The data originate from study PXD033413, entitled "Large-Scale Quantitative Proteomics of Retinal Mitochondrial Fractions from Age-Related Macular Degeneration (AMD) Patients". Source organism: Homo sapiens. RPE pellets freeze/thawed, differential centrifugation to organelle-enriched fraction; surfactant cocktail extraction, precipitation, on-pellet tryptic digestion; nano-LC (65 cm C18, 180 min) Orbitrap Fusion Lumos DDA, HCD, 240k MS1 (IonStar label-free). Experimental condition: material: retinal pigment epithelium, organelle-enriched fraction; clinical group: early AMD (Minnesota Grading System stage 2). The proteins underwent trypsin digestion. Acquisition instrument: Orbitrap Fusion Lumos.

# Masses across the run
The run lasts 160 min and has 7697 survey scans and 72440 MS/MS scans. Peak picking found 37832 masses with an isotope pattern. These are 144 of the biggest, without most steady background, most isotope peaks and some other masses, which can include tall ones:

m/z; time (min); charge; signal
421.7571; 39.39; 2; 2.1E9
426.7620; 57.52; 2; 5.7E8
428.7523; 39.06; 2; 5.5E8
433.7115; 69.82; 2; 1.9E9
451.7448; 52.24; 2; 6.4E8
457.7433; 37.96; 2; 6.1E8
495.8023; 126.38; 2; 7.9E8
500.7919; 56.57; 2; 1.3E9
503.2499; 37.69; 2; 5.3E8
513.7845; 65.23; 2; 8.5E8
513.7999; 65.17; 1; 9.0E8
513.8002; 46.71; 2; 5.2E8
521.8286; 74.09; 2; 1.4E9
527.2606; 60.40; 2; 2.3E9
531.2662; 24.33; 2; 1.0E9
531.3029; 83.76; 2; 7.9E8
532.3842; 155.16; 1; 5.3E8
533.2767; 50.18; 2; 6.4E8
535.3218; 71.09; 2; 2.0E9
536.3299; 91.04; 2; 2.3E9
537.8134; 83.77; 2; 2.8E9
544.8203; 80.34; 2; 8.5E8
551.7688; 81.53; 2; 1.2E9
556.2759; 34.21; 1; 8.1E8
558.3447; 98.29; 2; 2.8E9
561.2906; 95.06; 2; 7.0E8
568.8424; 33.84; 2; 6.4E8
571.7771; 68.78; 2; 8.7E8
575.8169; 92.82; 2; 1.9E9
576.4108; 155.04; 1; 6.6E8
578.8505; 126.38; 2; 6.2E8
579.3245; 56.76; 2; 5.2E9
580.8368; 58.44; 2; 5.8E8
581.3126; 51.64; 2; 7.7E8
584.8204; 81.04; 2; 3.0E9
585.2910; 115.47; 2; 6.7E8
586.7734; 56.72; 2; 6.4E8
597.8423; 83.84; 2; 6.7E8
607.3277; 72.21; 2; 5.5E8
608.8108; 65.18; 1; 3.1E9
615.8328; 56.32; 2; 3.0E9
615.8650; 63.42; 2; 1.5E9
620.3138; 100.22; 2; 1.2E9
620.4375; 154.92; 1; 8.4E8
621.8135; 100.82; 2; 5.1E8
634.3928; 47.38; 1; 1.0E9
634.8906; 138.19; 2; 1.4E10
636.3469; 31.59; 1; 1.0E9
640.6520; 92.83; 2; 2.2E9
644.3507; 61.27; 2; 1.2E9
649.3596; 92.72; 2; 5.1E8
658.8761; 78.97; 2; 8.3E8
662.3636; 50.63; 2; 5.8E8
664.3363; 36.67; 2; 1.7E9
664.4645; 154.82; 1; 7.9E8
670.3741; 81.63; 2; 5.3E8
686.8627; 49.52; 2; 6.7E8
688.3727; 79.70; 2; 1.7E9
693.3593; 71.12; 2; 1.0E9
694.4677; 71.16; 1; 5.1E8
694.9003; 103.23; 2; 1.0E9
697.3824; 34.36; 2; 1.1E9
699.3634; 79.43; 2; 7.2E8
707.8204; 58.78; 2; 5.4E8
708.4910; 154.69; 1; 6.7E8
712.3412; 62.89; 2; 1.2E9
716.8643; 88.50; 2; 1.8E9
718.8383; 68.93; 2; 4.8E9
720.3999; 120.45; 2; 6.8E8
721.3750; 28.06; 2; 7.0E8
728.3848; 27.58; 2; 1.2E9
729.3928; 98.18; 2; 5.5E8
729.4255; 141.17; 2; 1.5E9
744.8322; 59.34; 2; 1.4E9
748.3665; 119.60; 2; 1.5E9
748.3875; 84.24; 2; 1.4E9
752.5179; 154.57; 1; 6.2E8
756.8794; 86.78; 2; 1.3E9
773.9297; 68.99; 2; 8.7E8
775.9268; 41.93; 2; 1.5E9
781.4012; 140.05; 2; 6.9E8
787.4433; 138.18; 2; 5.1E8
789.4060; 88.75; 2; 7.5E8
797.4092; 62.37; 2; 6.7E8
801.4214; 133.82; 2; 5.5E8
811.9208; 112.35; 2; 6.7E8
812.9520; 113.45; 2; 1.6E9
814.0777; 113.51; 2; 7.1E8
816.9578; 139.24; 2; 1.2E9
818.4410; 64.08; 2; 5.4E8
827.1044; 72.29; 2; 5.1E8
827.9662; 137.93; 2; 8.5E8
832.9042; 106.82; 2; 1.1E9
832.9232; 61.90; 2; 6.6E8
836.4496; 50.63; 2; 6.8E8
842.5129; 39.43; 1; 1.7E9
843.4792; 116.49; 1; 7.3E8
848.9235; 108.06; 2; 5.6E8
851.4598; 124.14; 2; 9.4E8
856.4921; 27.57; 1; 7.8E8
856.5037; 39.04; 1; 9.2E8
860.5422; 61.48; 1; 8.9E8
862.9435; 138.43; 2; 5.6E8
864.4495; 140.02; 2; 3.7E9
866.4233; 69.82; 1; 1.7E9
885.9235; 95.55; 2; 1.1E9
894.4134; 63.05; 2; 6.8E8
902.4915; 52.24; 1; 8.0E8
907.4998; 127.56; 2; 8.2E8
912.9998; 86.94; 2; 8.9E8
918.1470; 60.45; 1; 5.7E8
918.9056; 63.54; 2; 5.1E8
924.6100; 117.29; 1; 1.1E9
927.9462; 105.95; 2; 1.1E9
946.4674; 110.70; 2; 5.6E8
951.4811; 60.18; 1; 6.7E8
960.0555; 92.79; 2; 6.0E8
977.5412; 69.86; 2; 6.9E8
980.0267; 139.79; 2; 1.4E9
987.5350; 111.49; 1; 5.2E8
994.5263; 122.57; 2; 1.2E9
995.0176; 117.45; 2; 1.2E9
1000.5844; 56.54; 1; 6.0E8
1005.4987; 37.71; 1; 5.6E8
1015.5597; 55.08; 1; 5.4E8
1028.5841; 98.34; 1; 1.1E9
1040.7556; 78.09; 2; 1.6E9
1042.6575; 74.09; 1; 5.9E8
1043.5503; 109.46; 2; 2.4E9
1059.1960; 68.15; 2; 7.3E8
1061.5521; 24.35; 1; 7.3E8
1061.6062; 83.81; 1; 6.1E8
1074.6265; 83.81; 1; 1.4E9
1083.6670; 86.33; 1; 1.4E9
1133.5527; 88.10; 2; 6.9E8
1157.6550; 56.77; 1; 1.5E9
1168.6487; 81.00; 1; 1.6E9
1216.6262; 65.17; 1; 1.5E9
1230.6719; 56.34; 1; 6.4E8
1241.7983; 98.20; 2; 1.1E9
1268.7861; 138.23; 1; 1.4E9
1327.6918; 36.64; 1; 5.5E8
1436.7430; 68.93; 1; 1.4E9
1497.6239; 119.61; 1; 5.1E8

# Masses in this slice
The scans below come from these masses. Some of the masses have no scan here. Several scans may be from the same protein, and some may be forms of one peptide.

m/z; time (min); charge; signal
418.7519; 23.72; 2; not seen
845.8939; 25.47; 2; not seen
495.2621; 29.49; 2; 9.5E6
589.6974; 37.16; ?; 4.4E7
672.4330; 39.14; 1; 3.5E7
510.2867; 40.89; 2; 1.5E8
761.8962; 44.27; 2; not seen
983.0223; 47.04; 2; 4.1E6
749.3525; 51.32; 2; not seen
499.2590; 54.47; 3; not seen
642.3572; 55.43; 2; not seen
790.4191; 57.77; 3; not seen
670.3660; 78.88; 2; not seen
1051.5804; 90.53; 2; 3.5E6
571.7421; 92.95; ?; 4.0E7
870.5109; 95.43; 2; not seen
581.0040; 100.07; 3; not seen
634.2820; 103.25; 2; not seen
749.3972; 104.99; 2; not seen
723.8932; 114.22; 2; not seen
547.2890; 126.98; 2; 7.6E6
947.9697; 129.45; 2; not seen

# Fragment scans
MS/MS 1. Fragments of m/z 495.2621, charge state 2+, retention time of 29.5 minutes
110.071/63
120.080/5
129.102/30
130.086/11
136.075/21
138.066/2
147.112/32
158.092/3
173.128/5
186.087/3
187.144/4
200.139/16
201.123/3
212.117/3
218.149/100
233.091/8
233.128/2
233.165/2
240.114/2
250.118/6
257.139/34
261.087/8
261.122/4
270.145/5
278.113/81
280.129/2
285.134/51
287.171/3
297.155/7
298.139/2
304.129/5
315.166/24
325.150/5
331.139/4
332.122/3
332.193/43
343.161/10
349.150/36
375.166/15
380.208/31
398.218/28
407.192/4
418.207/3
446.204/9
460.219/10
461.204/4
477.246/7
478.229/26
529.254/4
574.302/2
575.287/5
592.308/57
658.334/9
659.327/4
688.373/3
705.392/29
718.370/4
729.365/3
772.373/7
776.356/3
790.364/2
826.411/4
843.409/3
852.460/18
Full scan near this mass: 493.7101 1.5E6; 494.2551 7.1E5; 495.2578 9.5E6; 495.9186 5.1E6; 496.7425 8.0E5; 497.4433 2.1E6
Assigned peaks:
  147.112 y1 +K
  218.149 y2 +A
  332.193 y3 +N
  592.308 y5 +PY
  705.392 y6 +I
  852.460 y7 +F
  285.134 b2 +HF
  398.218 b3 +I
  658.334 b5 +PY
  772.373 b6 +N
  843.409 b7 +A
  129.102 y1-H2O
  130.086 y1-NH3
  200.139 y2-H2O
  201.123 y2-NH3
  315.166 y3-NH3
  477.246 y4-H2O
  478.229 y4-NH3
  575.287 y5-NH3
  380.208 b3-H2O
  257.139 a2
  158.092 int(NA-CO)
  186.087 int(NA)
  233.128 int(PY-CO)
  250.118 int(YN-CO)
  261.122 int(PY)
  278.113 int(YN)
  349.150 int(YNA)
  375.166 int(PYN)
  446.204 int(PYNA)
  110.071 imm H
  120.080 imm F
  136.075 imm Y
Sequence: HFIPYNAK (prob. 99%)
Source protein: PTB domain-containing engulfment adapter protein 1 (GULP1, Q9UBP9)

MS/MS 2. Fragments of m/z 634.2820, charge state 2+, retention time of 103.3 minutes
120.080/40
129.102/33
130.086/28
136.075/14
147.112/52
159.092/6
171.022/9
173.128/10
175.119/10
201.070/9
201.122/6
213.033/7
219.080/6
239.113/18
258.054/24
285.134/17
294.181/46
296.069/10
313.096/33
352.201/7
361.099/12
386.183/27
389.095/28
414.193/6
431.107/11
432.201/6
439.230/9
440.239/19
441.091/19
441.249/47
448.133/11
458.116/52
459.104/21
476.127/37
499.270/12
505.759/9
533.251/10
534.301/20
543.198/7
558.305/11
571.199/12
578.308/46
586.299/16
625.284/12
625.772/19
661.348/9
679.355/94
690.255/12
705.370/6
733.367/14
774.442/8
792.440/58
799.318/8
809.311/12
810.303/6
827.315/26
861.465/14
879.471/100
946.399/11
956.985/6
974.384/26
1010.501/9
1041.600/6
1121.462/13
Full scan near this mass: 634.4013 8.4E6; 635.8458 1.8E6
Assigned peaks:
  147.112 y1 +K
  294.181 y2 +F
  441.249 y3 +F
  578.308 y4 +H
  679.355 y5 +T
  792.440 y6 +L
  879.471 y7 +S
  440.239 y7^2
  505.759 y8^2 +M
  258.054 b2 +C[Carbamidomethyl]N[Ammonia-loss]
  389.095 b3 +M
  476.127 b4 +S
  690.255 b6 +LT
  827.315 b7 +H
  974.384 b8 +F
  1121.462 b9 +F
  129.102 y1-H2O
  130.086 y1-NH3
  661.348 y5-H2O
  861.465 y7-H2O
  458.116 b4-H2O
  459.104 b4-NH3
  571.199 b5-H2O
  809.311 b7-H2O
  361.099 a3
  448.133 a4
  799.318 a7
  625.284 p-H2O^2
  625.772 p-NH3^2
  173.128 int(SL-CO)
  201.070 int(MS-H2O)
  201.122 int(SL)
  219.080 int(MS)
  239.113 int(TH)
  285.134 int(HF)
  386.183 int(THF)
  432.201 int(HFF)
  439.230 int(SLTH)
  533.251 int(THFF)
  120.080 imm F
Sequence: C[Carbamidomethyl]N[Ammonia-loss]MSLTHFFK (prob. 90%)
Source protein: 2',5'-phosphodiesterase 12 (PDE12, Q6L8Q7)

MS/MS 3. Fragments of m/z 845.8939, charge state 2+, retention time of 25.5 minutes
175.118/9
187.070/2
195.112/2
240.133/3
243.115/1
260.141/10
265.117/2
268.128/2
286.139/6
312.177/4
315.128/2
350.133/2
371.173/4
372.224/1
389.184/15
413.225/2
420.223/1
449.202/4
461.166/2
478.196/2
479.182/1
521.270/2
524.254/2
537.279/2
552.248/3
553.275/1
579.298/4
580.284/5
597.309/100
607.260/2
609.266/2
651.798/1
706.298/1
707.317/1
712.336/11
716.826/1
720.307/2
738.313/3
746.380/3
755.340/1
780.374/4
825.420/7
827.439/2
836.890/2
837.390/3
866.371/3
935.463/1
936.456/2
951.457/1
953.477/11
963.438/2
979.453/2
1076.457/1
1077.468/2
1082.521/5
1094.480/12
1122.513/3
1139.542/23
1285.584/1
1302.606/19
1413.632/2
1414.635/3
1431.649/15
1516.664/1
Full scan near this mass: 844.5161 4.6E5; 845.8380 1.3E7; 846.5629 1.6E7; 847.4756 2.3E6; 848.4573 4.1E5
Assigned peaks:
  175.118 y1 +R
  312.177 y2 +H
  413.225 y3 +T
  597.309 y5 +PS
  712.336 y6 +D
  825.420 y7 +I
  953.477 y8 +Q
  1082.521 y9 +E
  1139.542 y10 +G
  1302.606 y11 +Y
  1431.649 y12 +E
  780.374 y13^2 +K
  260.141 b2 +MK
  389.184 b3 +E
  552.248 b4 +Y
  609.266 b5 +G
  738.313 b6 +E
  866.371 b7 +Q
  979.453 b8 +I
  1094.480 b9 +D
  1516.664 b13
  579.298 y5-H2O
  580.284 y5-NH3
  935.463 y8-H2O
  936.456 y8-NH3
  1122.513 y10-NH3
  1285.584 y11-NH3
  1413.632 y12-H2O
  707.317 y12-H2O^2
  243.115 b2-NH3
  371.173 b3-H2O
  720.307 b6-H2O
  524.254 a4
  951.457 a8
  836.890 p-H2O^2
  187.070 int(GE)
  268.128 int(PST-H2O)
  286.139 int(PST)
  315.128 int(GEQ)
  350.133 int(EYG)
  837.390 p-H2O^2+i
  1414.635 y12-H2O+i
Sequence: MKEYGEQIDPSTHR (prob. 99%)
Source protein: Protein canopy homolog 2 (CNPY2, Q9Y2B0)

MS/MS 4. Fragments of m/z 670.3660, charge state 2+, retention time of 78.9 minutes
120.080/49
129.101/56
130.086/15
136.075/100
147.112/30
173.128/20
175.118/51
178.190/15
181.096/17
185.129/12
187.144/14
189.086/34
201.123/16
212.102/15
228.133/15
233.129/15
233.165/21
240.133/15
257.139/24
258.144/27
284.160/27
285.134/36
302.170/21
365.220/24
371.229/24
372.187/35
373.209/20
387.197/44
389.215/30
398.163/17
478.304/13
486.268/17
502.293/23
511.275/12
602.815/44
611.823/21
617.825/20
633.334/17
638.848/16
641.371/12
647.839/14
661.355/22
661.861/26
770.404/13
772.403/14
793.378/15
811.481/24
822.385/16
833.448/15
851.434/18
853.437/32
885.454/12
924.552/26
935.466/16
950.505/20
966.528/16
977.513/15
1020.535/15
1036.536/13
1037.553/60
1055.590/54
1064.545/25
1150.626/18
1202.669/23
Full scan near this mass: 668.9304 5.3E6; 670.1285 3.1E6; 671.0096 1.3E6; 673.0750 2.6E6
Assigned peaks:
  175.118 y1 +R
  641.371 y6
  811.481 y8 +GI
  924.552 y9 +L
  1055.590 y10 +M
  1202.669 y11 +F
  285.134 b2 +HF
  770.404 b7
  398.163 b3-H2O
  257.139 a2
  661.355 p-H2O^2
  661.861 p-NH3^2
  120.080 imm F
Sequence: HFMLGIAPNLAR (prob. 99%)
Source protein: D-glucuronyl C5-epimerase (GLCE, O94923)

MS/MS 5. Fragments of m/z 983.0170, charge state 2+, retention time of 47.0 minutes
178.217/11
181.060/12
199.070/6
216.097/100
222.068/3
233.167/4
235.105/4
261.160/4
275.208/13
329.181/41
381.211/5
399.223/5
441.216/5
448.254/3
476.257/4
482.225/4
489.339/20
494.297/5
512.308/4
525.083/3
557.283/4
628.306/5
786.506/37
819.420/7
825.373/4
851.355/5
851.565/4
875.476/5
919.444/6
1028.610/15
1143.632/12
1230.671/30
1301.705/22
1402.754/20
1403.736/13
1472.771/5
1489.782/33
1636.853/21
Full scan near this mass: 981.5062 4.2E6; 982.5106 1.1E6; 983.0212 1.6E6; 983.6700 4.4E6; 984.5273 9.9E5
Assigned peaks:
  1489.782 y12
  1636.853 y13 +F
  875.476 y14^2 +L
  216.097 b2 +NT
  329.181 b3 +L
  1472.771 y12-NH3
  199.070 b2-NH3
  261.160 int(LF)
Sequence: NTLFTRILNGQEQRM[Oxidation]K (prob. 55%)
Source protein: Structural maintenance of chromosomes flexible hinge domain-containing protein 1 (SMCHD1, A6NHR9), if the peptide is right

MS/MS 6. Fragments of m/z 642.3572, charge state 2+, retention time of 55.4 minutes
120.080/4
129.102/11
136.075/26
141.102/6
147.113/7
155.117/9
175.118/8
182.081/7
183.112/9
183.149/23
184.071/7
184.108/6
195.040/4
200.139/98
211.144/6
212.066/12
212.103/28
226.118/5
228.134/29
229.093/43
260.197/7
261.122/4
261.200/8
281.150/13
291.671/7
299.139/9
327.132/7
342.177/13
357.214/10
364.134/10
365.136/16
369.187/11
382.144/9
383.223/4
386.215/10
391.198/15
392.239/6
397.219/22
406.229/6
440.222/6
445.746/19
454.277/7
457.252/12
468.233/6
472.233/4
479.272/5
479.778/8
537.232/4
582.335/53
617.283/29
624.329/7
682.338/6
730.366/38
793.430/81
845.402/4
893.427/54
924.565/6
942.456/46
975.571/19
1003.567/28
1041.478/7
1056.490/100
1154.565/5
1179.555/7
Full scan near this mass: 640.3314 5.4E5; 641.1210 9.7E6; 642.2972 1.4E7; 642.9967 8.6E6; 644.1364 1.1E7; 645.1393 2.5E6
Assigned peaks:
  182.081 y1 +Y
  281.150 y2 +V
  454.277 b4
  582.335 b5 +Q
  291.671 b5^2
  793.430 b7 +PN
  397.219 b7^2
  445.746 b8^2 +P
  1003.567 b9 +I
  975.571 a9
  136.075 imm Y
Sequence: RTPVQPNPIVY (prob. 99%)
Source protein: NADH dehydrogenase [ubiquinone] 1 beta subcomplex subunit 10 (NDUFB10, O96000)

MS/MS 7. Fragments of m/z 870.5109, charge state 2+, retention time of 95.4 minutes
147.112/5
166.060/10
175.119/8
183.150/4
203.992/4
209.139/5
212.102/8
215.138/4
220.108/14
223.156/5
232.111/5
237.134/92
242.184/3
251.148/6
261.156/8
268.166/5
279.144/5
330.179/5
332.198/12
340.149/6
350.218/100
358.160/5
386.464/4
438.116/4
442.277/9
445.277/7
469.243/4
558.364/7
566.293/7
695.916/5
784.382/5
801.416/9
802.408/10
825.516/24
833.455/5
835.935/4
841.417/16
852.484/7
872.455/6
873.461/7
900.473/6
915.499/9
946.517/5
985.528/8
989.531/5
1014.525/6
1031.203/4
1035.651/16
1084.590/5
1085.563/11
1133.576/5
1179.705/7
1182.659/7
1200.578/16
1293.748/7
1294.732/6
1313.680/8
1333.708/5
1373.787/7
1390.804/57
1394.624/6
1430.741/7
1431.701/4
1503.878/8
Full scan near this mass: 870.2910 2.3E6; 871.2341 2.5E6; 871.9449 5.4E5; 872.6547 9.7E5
Assigned peaks:
  147.112 y1 +K
  261.156 y2 +N
  445.277 y4 +LA
  558.364 y5 +L
  825.516 y8 +PAV
  1035.651 y10 +PI
  1179.705 y12 +GS
  1293.748 y13 +N
  1390.804 y14 +P
  1503.878 y15 +L
  237.134 b2 +VH
  350.218 b3 +L
  802.408 b8
  915.499 b9 +I
  1182.659 b12 +PAV
  1373.787 y14-NH3
  209.139 a2
  212.102 int(PN)
  223.156 int(HL-CO)
  251.148 int(HL)
  268.166 int(PAV)
  566.293 int(PNGSPI)
Sequence: VHLPNGSPIPAVLLANK (prob. 99%)
Source protein: Ras-related protein Rab-32 (RAB32, Q13637)

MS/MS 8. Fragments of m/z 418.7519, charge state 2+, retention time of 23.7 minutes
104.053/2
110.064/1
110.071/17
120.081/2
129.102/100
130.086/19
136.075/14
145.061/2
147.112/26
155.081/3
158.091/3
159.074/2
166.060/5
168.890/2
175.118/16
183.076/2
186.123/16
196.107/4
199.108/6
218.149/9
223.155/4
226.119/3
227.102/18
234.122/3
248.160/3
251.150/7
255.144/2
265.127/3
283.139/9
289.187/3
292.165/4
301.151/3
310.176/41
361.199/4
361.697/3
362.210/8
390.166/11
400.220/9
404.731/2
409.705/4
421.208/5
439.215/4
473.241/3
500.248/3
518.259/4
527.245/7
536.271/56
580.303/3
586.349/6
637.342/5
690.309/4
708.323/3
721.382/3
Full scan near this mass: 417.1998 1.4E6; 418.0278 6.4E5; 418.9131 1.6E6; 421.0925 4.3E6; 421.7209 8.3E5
Assigned peaks:
  147.112 y1 +K
  218.149 y2 +A
  289.187 y3 +A
  292.165 b2 +KY
  129.102 y1-H2O
  130.086 y1-NH3
  400.220 y4-NH3
  136.075 imm Y
Sequence: KYKQAAK (prob. 45%) / IHAGPITK (prob. 10%)
The fragments do not clearly separate these candidates.
Source protein: COP9 signalosome complex subunit 1 (GPS1, Q13098), if the peptide is right

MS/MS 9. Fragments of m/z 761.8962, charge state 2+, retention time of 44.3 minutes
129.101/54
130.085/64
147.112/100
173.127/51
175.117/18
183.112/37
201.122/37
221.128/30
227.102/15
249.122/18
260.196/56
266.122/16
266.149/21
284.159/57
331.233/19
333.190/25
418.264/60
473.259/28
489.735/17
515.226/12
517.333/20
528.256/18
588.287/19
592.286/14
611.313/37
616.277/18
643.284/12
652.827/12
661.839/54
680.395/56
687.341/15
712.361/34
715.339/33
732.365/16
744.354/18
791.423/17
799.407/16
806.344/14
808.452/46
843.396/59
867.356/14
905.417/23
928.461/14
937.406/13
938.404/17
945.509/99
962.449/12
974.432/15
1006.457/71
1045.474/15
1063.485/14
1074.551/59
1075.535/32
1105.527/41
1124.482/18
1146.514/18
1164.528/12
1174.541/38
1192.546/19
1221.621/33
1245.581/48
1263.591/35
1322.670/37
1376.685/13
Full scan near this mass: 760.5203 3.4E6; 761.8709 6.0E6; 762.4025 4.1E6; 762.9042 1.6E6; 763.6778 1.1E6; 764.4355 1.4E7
Assigned peaks:
  147.112 y1 +K
  260.196 y2 +I
  331.233 y3 +A
  418.264 y4 +S
  517.333 y5 +V
  680.395 y6 +Y
  808.452 y7 +Q
  945.509 y8 +H
  473.259 y8^2
  1074.551 y9 +E
  1221.621 y10 +F
  611.313 y10^2
  1322.670 y11 +T
  661.839 y11^2
  712.361 y12^2 +T
  201.122 b2 +VT
  715.339 b6
  843.396 b7 +Q
  1006.457 b8 +Y
  1105.527 b9 +V
  1263.591 b11 +SA
  1376.685 b12 +I
  129.101 y1-H2O
  130.085 y1-NH3
  791.423 y7-NH3
  652.827 y11-H2O^2
  183.112 b2-H2O
  284.159 b3-H2O
  1174.541 b10-H2O
  1245.581 b11-H2O
  173.127 a2
  687.341 a6
  221.128 int(TF-CO)
  249.122 int(TF)
  266.122 int(HQ)
  515.226 int(TFEH)
  528.256 int(HQYV)
Sequence: VTTFEHQYVSAIK (prob. 99%)
Source protein: Guanine nucleotide-binding protein subunit alpha-11 (GNA11, P29992)

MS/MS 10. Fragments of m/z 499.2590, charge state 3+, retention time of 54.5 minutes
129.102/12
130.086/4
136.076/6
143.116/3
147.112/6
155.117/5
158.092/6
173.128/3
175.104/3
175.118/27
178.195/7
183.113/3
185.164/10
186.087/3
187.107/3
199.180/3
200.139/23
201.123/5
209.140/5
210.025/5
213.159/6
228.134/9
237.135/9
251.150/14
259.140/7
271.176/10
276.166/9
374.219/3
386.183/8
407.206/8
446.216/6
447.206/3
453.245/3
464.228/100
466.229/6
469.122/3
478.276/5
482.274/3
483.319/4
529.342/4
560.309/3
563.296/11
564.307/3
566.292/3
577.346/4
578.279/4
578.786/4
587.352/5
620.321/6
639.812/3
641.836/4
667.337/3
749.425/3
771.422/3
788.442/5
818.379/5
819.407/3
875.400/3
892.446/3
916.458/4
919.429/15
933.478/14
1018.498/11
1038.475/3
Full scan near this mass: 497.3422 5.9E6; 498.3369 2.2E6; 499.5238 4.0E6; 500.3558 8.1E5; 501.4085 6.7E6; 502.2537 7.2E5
Assigned peaks:
  175.118 y1 +R
  276.166 y2 +T
  407.206 y3 +M
  464.228 y4 +G
  563.296 y5 +V
  620.321 y6 +G
  818.379 y8 +D[Dehydrated]T
  919.429 y9 +T
  1018.498 y10 +V
  578.279 y11^2 +H
  228.134 b2 +NL
  478.276 b4 +LH
  577.346 b5 +V
  933.478 b9
  158.092 y1-NH3
  259.140 y2-NH3
  446.216 y4-H2O
  916.458 b9-NH3
  200.139 a2
  173.128 int(VT-CO)
  183.113 int(VT-H2O)
  201.123 int(VT)
  209.140 int(HV-CO)
  237.135 int(HV)
  251.150 int(LH)
Sequence: NLLHVTD[Dehydrated]TGVGMTR (prob. 60%) / NLLHVTDT[Dehydrated]GVGMTR (prob. 25%)
The doubt is over which residue is modified.
Source protein: Endoplasmin (HSP90B1, P14625)

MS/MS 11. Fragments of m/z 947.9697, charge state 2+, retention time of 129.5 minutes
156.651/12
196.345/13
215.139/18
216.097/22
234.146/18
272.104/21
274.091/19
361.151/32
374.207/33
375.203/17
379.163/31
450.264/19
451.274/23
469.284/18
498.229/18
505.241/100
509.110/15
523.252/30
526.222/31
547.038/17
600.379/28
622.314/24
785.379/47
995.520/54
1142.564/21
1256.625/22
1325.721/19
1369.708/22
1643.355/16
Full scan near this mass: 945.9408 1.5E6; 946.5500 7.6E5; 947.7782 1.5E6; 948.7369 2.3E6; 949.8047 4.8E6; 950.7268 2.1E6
Assigned peaks:
  234.146 y2 +SK
  523.252 y4 +W[Oxidation]S
  622.314 y5 +V
  785.379 y6 +Y
  995.520 y8 +PI
  1256.625 y10 +NF
  1369.708 y11 +I
  379.163 b3 +YSQ
  526.222 b4 +F
  505.241 y4-H2O
  361.151 b3-H2O
  498.229 a4
  216.097 int(SQ)
  374.207 int(PIY)
  375.203 int(FIN)
Sequence: YSQFINFPIYVW[Oxidation]SSK (prob. 75%)
Source protein: Endoplasmin (HSP90B1, P14625), if the peptide is right

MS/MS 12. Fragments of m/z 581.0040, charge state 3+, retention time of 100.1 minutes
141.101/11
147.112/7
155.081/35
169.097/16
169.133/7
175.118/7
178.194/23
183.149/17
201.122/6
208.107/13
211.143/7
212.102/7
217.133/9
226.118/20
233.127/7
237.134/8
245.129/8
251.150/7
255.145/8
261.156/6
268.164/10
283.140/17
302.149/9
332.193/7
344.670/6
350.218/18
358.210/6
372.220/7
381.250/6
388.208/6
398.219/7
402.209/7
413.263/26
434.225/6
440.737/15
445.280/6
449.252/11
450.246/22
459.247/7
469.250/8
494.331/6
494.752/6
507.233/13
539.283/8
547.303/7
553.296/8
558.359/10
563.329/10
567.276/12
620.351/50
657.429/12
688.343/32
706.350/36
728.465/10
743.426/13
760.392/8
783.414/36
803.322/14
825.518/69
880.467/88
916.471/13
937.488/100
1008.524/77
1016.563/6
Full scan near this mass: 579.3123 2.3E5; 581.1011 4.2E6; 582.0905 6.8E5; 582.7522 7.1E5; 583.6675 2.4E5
Compared with scan 7, the neutral mass is about 0.98 Da heavier. Recurring here: scan 7's b2, b3, y1, y2, y4, y5 and y8.
Assigned peaks:
  147.112 y1 +K
  261.156 y2 +N
  332.193 y3 +A
  445.280 y4 +L
  558.359 y5 +L
  657.429 y6 +V
  728.465 y7 +A
  825.518 y8 +P
  413.263 y8^2
  237.134 b2 +VH
  350.218 b3 +L
  706.350 b7
  402.209 b8^2 +P
  688.343 b7-H2O
  344.670 b7-H2O^2
  268.164 int(PAV)
  381.250 int(IPAV)
  494.331 int(PAVLL)
  567.276 int(PN[Deamidated]GSPI)
Sequence: VHLPN[Deamidated]GSPIPAVLLANK (prob. 95%)
Source protein: Ras-related protein Rab-32 (RAB32, Q13637)

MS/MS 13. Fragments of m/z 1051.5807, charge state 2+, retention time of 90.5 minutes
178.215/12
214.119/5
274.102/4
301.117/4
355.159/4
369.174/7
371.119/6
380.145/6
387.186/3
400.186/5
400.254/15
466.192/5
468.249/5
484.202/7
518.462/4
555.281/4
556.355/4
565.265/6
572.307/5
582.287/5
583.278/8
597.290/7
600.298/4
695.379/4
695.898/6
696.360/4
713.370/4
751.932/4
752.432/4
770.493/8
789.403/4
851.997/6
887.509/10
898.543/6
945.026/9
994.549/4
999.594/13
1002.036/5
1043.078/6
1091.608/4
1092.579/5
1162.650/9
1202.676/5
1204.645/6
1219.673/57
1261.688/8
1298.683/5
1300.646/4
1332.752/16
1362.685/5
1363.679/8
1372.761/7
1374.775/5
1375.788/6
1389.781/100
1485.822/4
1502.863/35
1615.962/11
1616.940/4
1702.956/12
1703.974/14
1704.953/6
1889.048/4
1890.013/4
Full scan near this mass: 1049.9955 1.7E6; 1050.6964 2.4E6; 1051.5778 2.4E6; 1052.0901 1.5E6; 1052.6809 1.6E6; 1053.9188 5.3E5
Assigned peaks:
  400.254 y4
  556.355 y5 +R
  770.493 y7 +TL
  898.543 y8 +Q
  999.594 y9 +T
  1162.650 y10 +Y
  1219.673 y11 +G
  1332.752 y12 +L
  1389.781 y13 +G
  1502.863 y14 +I
  751.932 y14^2
  1615.962 y15 +L
  1702.956 y16 +S
  851.997 y16^2
  887.509 y17^2 +A
  1889.048 y18 +N[Deamidated]
  945.026 y18^2
  1002.036 y19^2 +N
  214.119 b2 +VN
  400.186 b4 +N[Deamidated]A
  600.298 b6 +SL
  713.370 b7 +I
  1372.761 y13-NH3
  1485.822 y14-NH3
  582.287 b6-H2O
  583.278 b6-NH3
  695.379 b7-H2O
  696.360 b7-NH3
  572.307 a6
  1043.078 p-NH3^2
  274.102 int(N[Deamidated]AS)
  387.186 int(N[Deamidated]ASL)
  752.432 y14^2+i
Sequence: VNN[Deamidated]ASLIGLGYTQTLRPGVK (prob. 98%)
Source protein: Non-selective voltage-gated ion channel VDAC3 (VDAC3, Q9Y277)

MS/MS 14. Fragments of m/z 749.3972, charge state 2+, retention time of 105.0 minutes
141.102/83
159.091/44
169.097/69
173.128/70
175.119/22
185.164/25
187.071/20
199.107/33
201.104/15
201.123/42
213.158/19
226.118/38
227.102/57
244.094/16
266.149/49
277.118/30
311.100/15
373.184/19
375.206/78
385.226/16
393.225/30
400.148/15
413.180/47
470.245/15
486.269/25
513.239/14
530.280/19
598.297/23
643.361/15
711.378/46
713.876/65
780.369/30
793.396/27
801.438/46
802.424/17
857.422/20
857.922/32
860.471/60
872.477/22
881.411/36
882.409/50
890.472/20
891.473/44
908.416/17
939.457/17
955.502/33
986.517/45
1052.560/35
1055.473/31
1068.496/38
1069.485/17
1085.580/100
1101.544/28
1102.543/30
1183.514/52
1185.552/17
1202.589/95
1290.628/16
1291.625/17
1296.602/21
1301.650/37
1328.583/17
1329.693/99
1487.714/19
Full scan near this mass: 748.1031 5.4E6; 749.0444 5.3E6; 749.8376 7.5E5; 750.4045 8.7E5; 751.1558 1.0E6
Assigned peaks:
  375.206 y3 +PMK
  860.471 y7
  1085.580 y9 +PQ
  1329.693 y11 +PF
  713.876 y12^2 +P
  169.097 b2 +AP
  266.149 b3 +P
  141.102 a2
  373.184 int(FPQ)
  486.269 int(PQFI)
  598.297 int(PQPQF)
  711.378 int(PQPQFI)
Sequence: APPFPQPQFIPMK (prob. 99%)
Source protein: Tyrosine-protein kinase transmembrane receptor ROR2 (ROR2, Q01974)
Further peaks fit a co-eluting peptide: ADGSSLPEWVTDNAGTLHFAR [z=3] - y1 175.119, b2 187.071, b3 244.094, y3 393.225, y4 530.280, y5 643.361, y7 801.438, y8 872.477, y9 986.517, y10 1101.544, y11 1202.589, y12 1301.650

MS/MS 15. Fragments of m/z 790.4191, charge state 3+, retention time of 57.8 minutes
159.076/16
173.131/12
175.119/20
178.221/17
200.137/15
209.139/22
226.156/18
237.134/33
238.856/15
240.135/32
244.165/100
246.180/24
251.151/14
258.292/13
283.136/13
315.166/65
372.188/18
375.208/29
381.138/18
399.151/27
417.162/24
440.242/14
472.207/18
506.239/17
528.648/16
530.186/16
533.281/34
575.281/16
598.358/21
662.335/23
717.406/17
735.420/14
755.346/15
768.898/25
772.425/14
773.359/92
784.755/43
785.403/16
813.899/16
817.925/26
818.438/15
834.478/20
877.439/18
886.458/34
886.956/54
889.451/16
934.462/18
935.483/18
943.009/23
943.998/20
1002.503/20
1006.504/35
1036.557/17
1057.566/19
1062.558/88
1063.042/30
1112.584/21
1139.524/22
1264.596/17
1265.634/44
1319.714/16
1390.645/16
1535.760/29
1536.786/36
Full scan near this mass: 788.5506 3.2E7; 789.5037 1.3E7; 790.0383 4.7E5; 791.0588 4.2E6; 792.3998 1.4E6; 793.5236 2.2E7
Assigned peaks:
  246.180 y2 +VK
  1062.558 y9
  1319.714 y12 +TGV
  1535.760 y14 +TD
  817.925 y15^2 +V
  886.458 y16^2 +H
  943.009 y17^2 +L
  372.188 b3 +EKN
  598.358 b5 +LL
  735.420 b6 +H
  834.478 b7 +V
  877.439 y16-H2O^2
  240.135 b2-H2O
  717.406 b6-H2O
  784.755 p-NH3^3
  315.166 int(TGVG)
  886.956 y16^2+i
Sequence: EKNLLHVTDTGVGMTREELVK (prob. 90%)
Source protein: Endoplasmin (HSP90B1, P14625)

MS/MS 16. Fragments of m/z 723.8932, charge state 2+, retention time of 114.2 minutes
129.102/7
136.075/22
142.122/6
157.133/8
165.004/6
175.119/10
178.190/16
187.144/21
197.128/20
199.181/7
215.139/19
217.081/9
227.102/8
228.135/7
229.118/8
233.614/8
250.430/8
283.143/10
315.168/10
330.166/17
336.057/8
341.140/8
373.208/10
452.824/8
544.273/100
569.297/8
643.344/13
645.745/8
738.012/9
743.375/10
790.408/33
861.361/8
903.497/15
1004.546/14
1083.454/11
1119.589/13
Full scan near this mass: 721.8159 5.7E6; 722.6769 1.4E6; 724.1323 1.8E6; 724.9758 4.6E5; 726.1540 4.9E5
Assigned peaks:
  544.273 y5
  643.344 y6 +V
  790.408 y7 +F
  903.497 y8 +I
  1004.546 y9 +T
  1119.589 y10 +D
  215.139 b2 +LT
  129.102 y1-H2O
  315.168 y3-H2O
  197.128 b2-H2O
  187.144 a2
  217.081 int(DT)
  229.118 int(LD)
  330.166 int(TLD)
Sequence: LTLDTIFVPNT[Formyl]GK (prob. 85%)
Source protein: Non-selective voltage-gated ion channel VDAC3 (VDAC3, Q9Y277)

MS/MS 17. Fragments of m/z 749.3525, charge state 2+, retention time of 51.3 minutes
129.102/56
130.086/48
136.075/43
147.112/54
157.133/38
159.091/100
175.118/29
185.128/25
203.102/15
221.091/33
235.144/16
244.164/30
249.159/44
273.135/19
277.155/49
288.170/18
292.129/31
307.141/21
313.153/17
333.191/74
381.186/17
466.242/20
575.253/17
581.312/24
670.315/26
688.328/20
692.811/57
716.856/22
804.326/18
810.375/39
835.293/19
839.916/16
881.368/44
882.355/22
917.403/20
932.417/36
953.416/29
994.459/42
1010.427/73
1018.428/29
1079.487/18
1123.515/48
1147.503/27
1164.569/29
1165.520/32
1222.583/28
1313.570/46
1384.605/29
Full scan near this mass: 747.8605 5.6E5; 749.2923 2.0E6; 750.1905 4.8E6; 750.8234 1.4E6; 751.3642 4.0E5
Assigned peaks:
  147.112 y1 +K
  333.191 y2 +W
  581.312 y4 +TF
  810.375 y6 +ND
  1313.570 y10
  1384.605 y11 +A
  692.811 y11^2
  185.128 b2 +IA
  688.328 b6
  917.403 b8 +ND
  1018.428 b9 +T
  1165.520 b10 +F
  129.102 y1-H2O
  130.086 y1-NH3
  670.315 b6-H2O
  1147.503 b10-H2O
  157.133 a2
  136.075 imm Y
  159.091 imm W
Sequence: IAD[Dehydrated]DKYNDTFWK (prob. 45%) / IADD[Dehydrated]KYNDTFWK (prob. 45%)
The doubt is over which residue is modified.
Source protein: Endoplasmin (HSP90B1, P14625)

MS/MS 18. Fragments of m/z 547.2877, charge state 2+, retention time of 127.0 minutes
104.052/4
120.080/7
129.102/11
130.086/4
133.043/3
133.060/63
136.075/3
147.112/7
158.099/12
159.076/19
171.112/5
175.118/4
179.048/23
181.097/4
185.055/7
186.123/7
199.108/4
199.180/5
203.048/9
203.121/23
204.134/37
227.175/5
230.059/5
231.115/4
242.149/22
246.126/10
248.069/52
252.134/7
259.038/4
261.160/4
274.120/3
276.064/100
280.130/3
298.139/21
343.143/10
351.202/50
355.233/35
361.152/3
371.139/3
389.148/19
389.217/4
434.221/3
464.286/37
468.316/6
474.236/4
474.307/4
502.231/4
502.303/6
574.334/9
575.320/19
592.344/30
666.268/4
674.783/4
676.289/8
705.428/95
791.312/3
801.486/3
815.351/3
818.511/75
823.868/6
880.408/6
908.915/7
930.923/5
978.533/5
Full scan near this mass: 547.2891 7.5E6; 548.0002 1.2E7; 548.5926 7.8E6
Assigned peaks:
  147.112 y1 +K
  705.428 y6
  274.120 b2 +C[Carbamidomethyl]L
  389.148 b3 +D
  129.102 y1-H2O
  130.086 y1-NH3
  371.139 b3-H2O
  133.043 a1
  246.126 a2
  361.152 a3
  120.080 imm F
Sequence: C[Carbamidomethyl]LDAFLNLK (prob. 80%)
Source protein: Glutathione S-transferase Mu 5 (GSTM5, P46439), if the peptide is right

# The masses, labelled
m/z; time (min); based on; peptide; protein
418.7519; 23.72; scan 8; KYKQAAK (only a guess); GPS1, if the peptide is right
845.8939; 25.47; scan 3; MKEYGEQIDPSTHR; CNPY2
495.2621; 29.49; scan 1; HFIPYNAK; GULP1
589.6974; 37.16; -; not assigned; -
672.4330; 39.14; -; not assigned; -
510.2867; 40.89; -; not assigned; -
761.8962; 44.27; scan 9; VTTFEHQYVSAIK; GNA11
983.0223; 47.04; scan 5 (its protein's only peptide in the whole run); NTLFTRILNGQEQRM[Oxidation]K (uncertain); SMCHD1, if the peptide is right (rests on one peptide)
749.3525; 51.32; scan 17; IAD[Dehydrated]DKYNDTFWK (site uncertain); HSP90B1
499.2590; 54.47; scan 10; NLLHVTD[Dehydrated]TGVGMTR (site uncertain); HSP90B1
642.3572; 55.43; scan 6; RTPVQPNPIVY; NDUFB10
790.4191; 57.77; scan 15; EKNLLHVTDTGVGMTREELVK; HSP90B1
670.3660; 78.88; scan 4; HFMLGIAPNLAR; GLCE
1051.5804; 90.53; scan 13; VNN[Deamidated]ASLIGLGYTQTLRPGVK; VDAC3
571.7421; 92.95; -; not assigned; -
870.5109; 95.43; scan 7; VHLPNGSPIPAVLLANK; RAB32
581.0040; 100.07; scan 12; VHLPN[Deamidated]GSPIPAVLLANK; RAB32
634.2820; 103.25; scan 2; C[Carbamidomethyl]N[Ammonia-loss]MSLTHFFK; PDE12
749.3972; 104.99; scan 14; APPFPQPQFIPMK; ROR2
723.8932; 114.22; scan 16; LTLDTIFVPNT[Formyl]GK; VDAC3
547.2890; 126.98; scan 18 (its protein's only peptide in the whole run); C[Carbamidomethyl]LDAFLNLK (uncertain); GSTM5, if the peptide is right (rests on one peptide)
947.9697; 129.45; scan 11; YSQFINFPIYVW[Oxidation]SSK (uncertain); HSP90B1, if the peptide is right

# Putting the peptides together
- Scans 10, 15 and 17: 3 peptides of Endoplasmin (HSP90B1, P14625). These scans cover residues 141-161 and 475-486 of its 803 residues. Scan 11 may belong here too.
- Scans 13 and 16: 2 peptides of Non-selective voltage-gated ion channel VDAC3 (VDAC3, Q9Y277). These scans cover residues 97-109 and 237-256 of its 283 residues.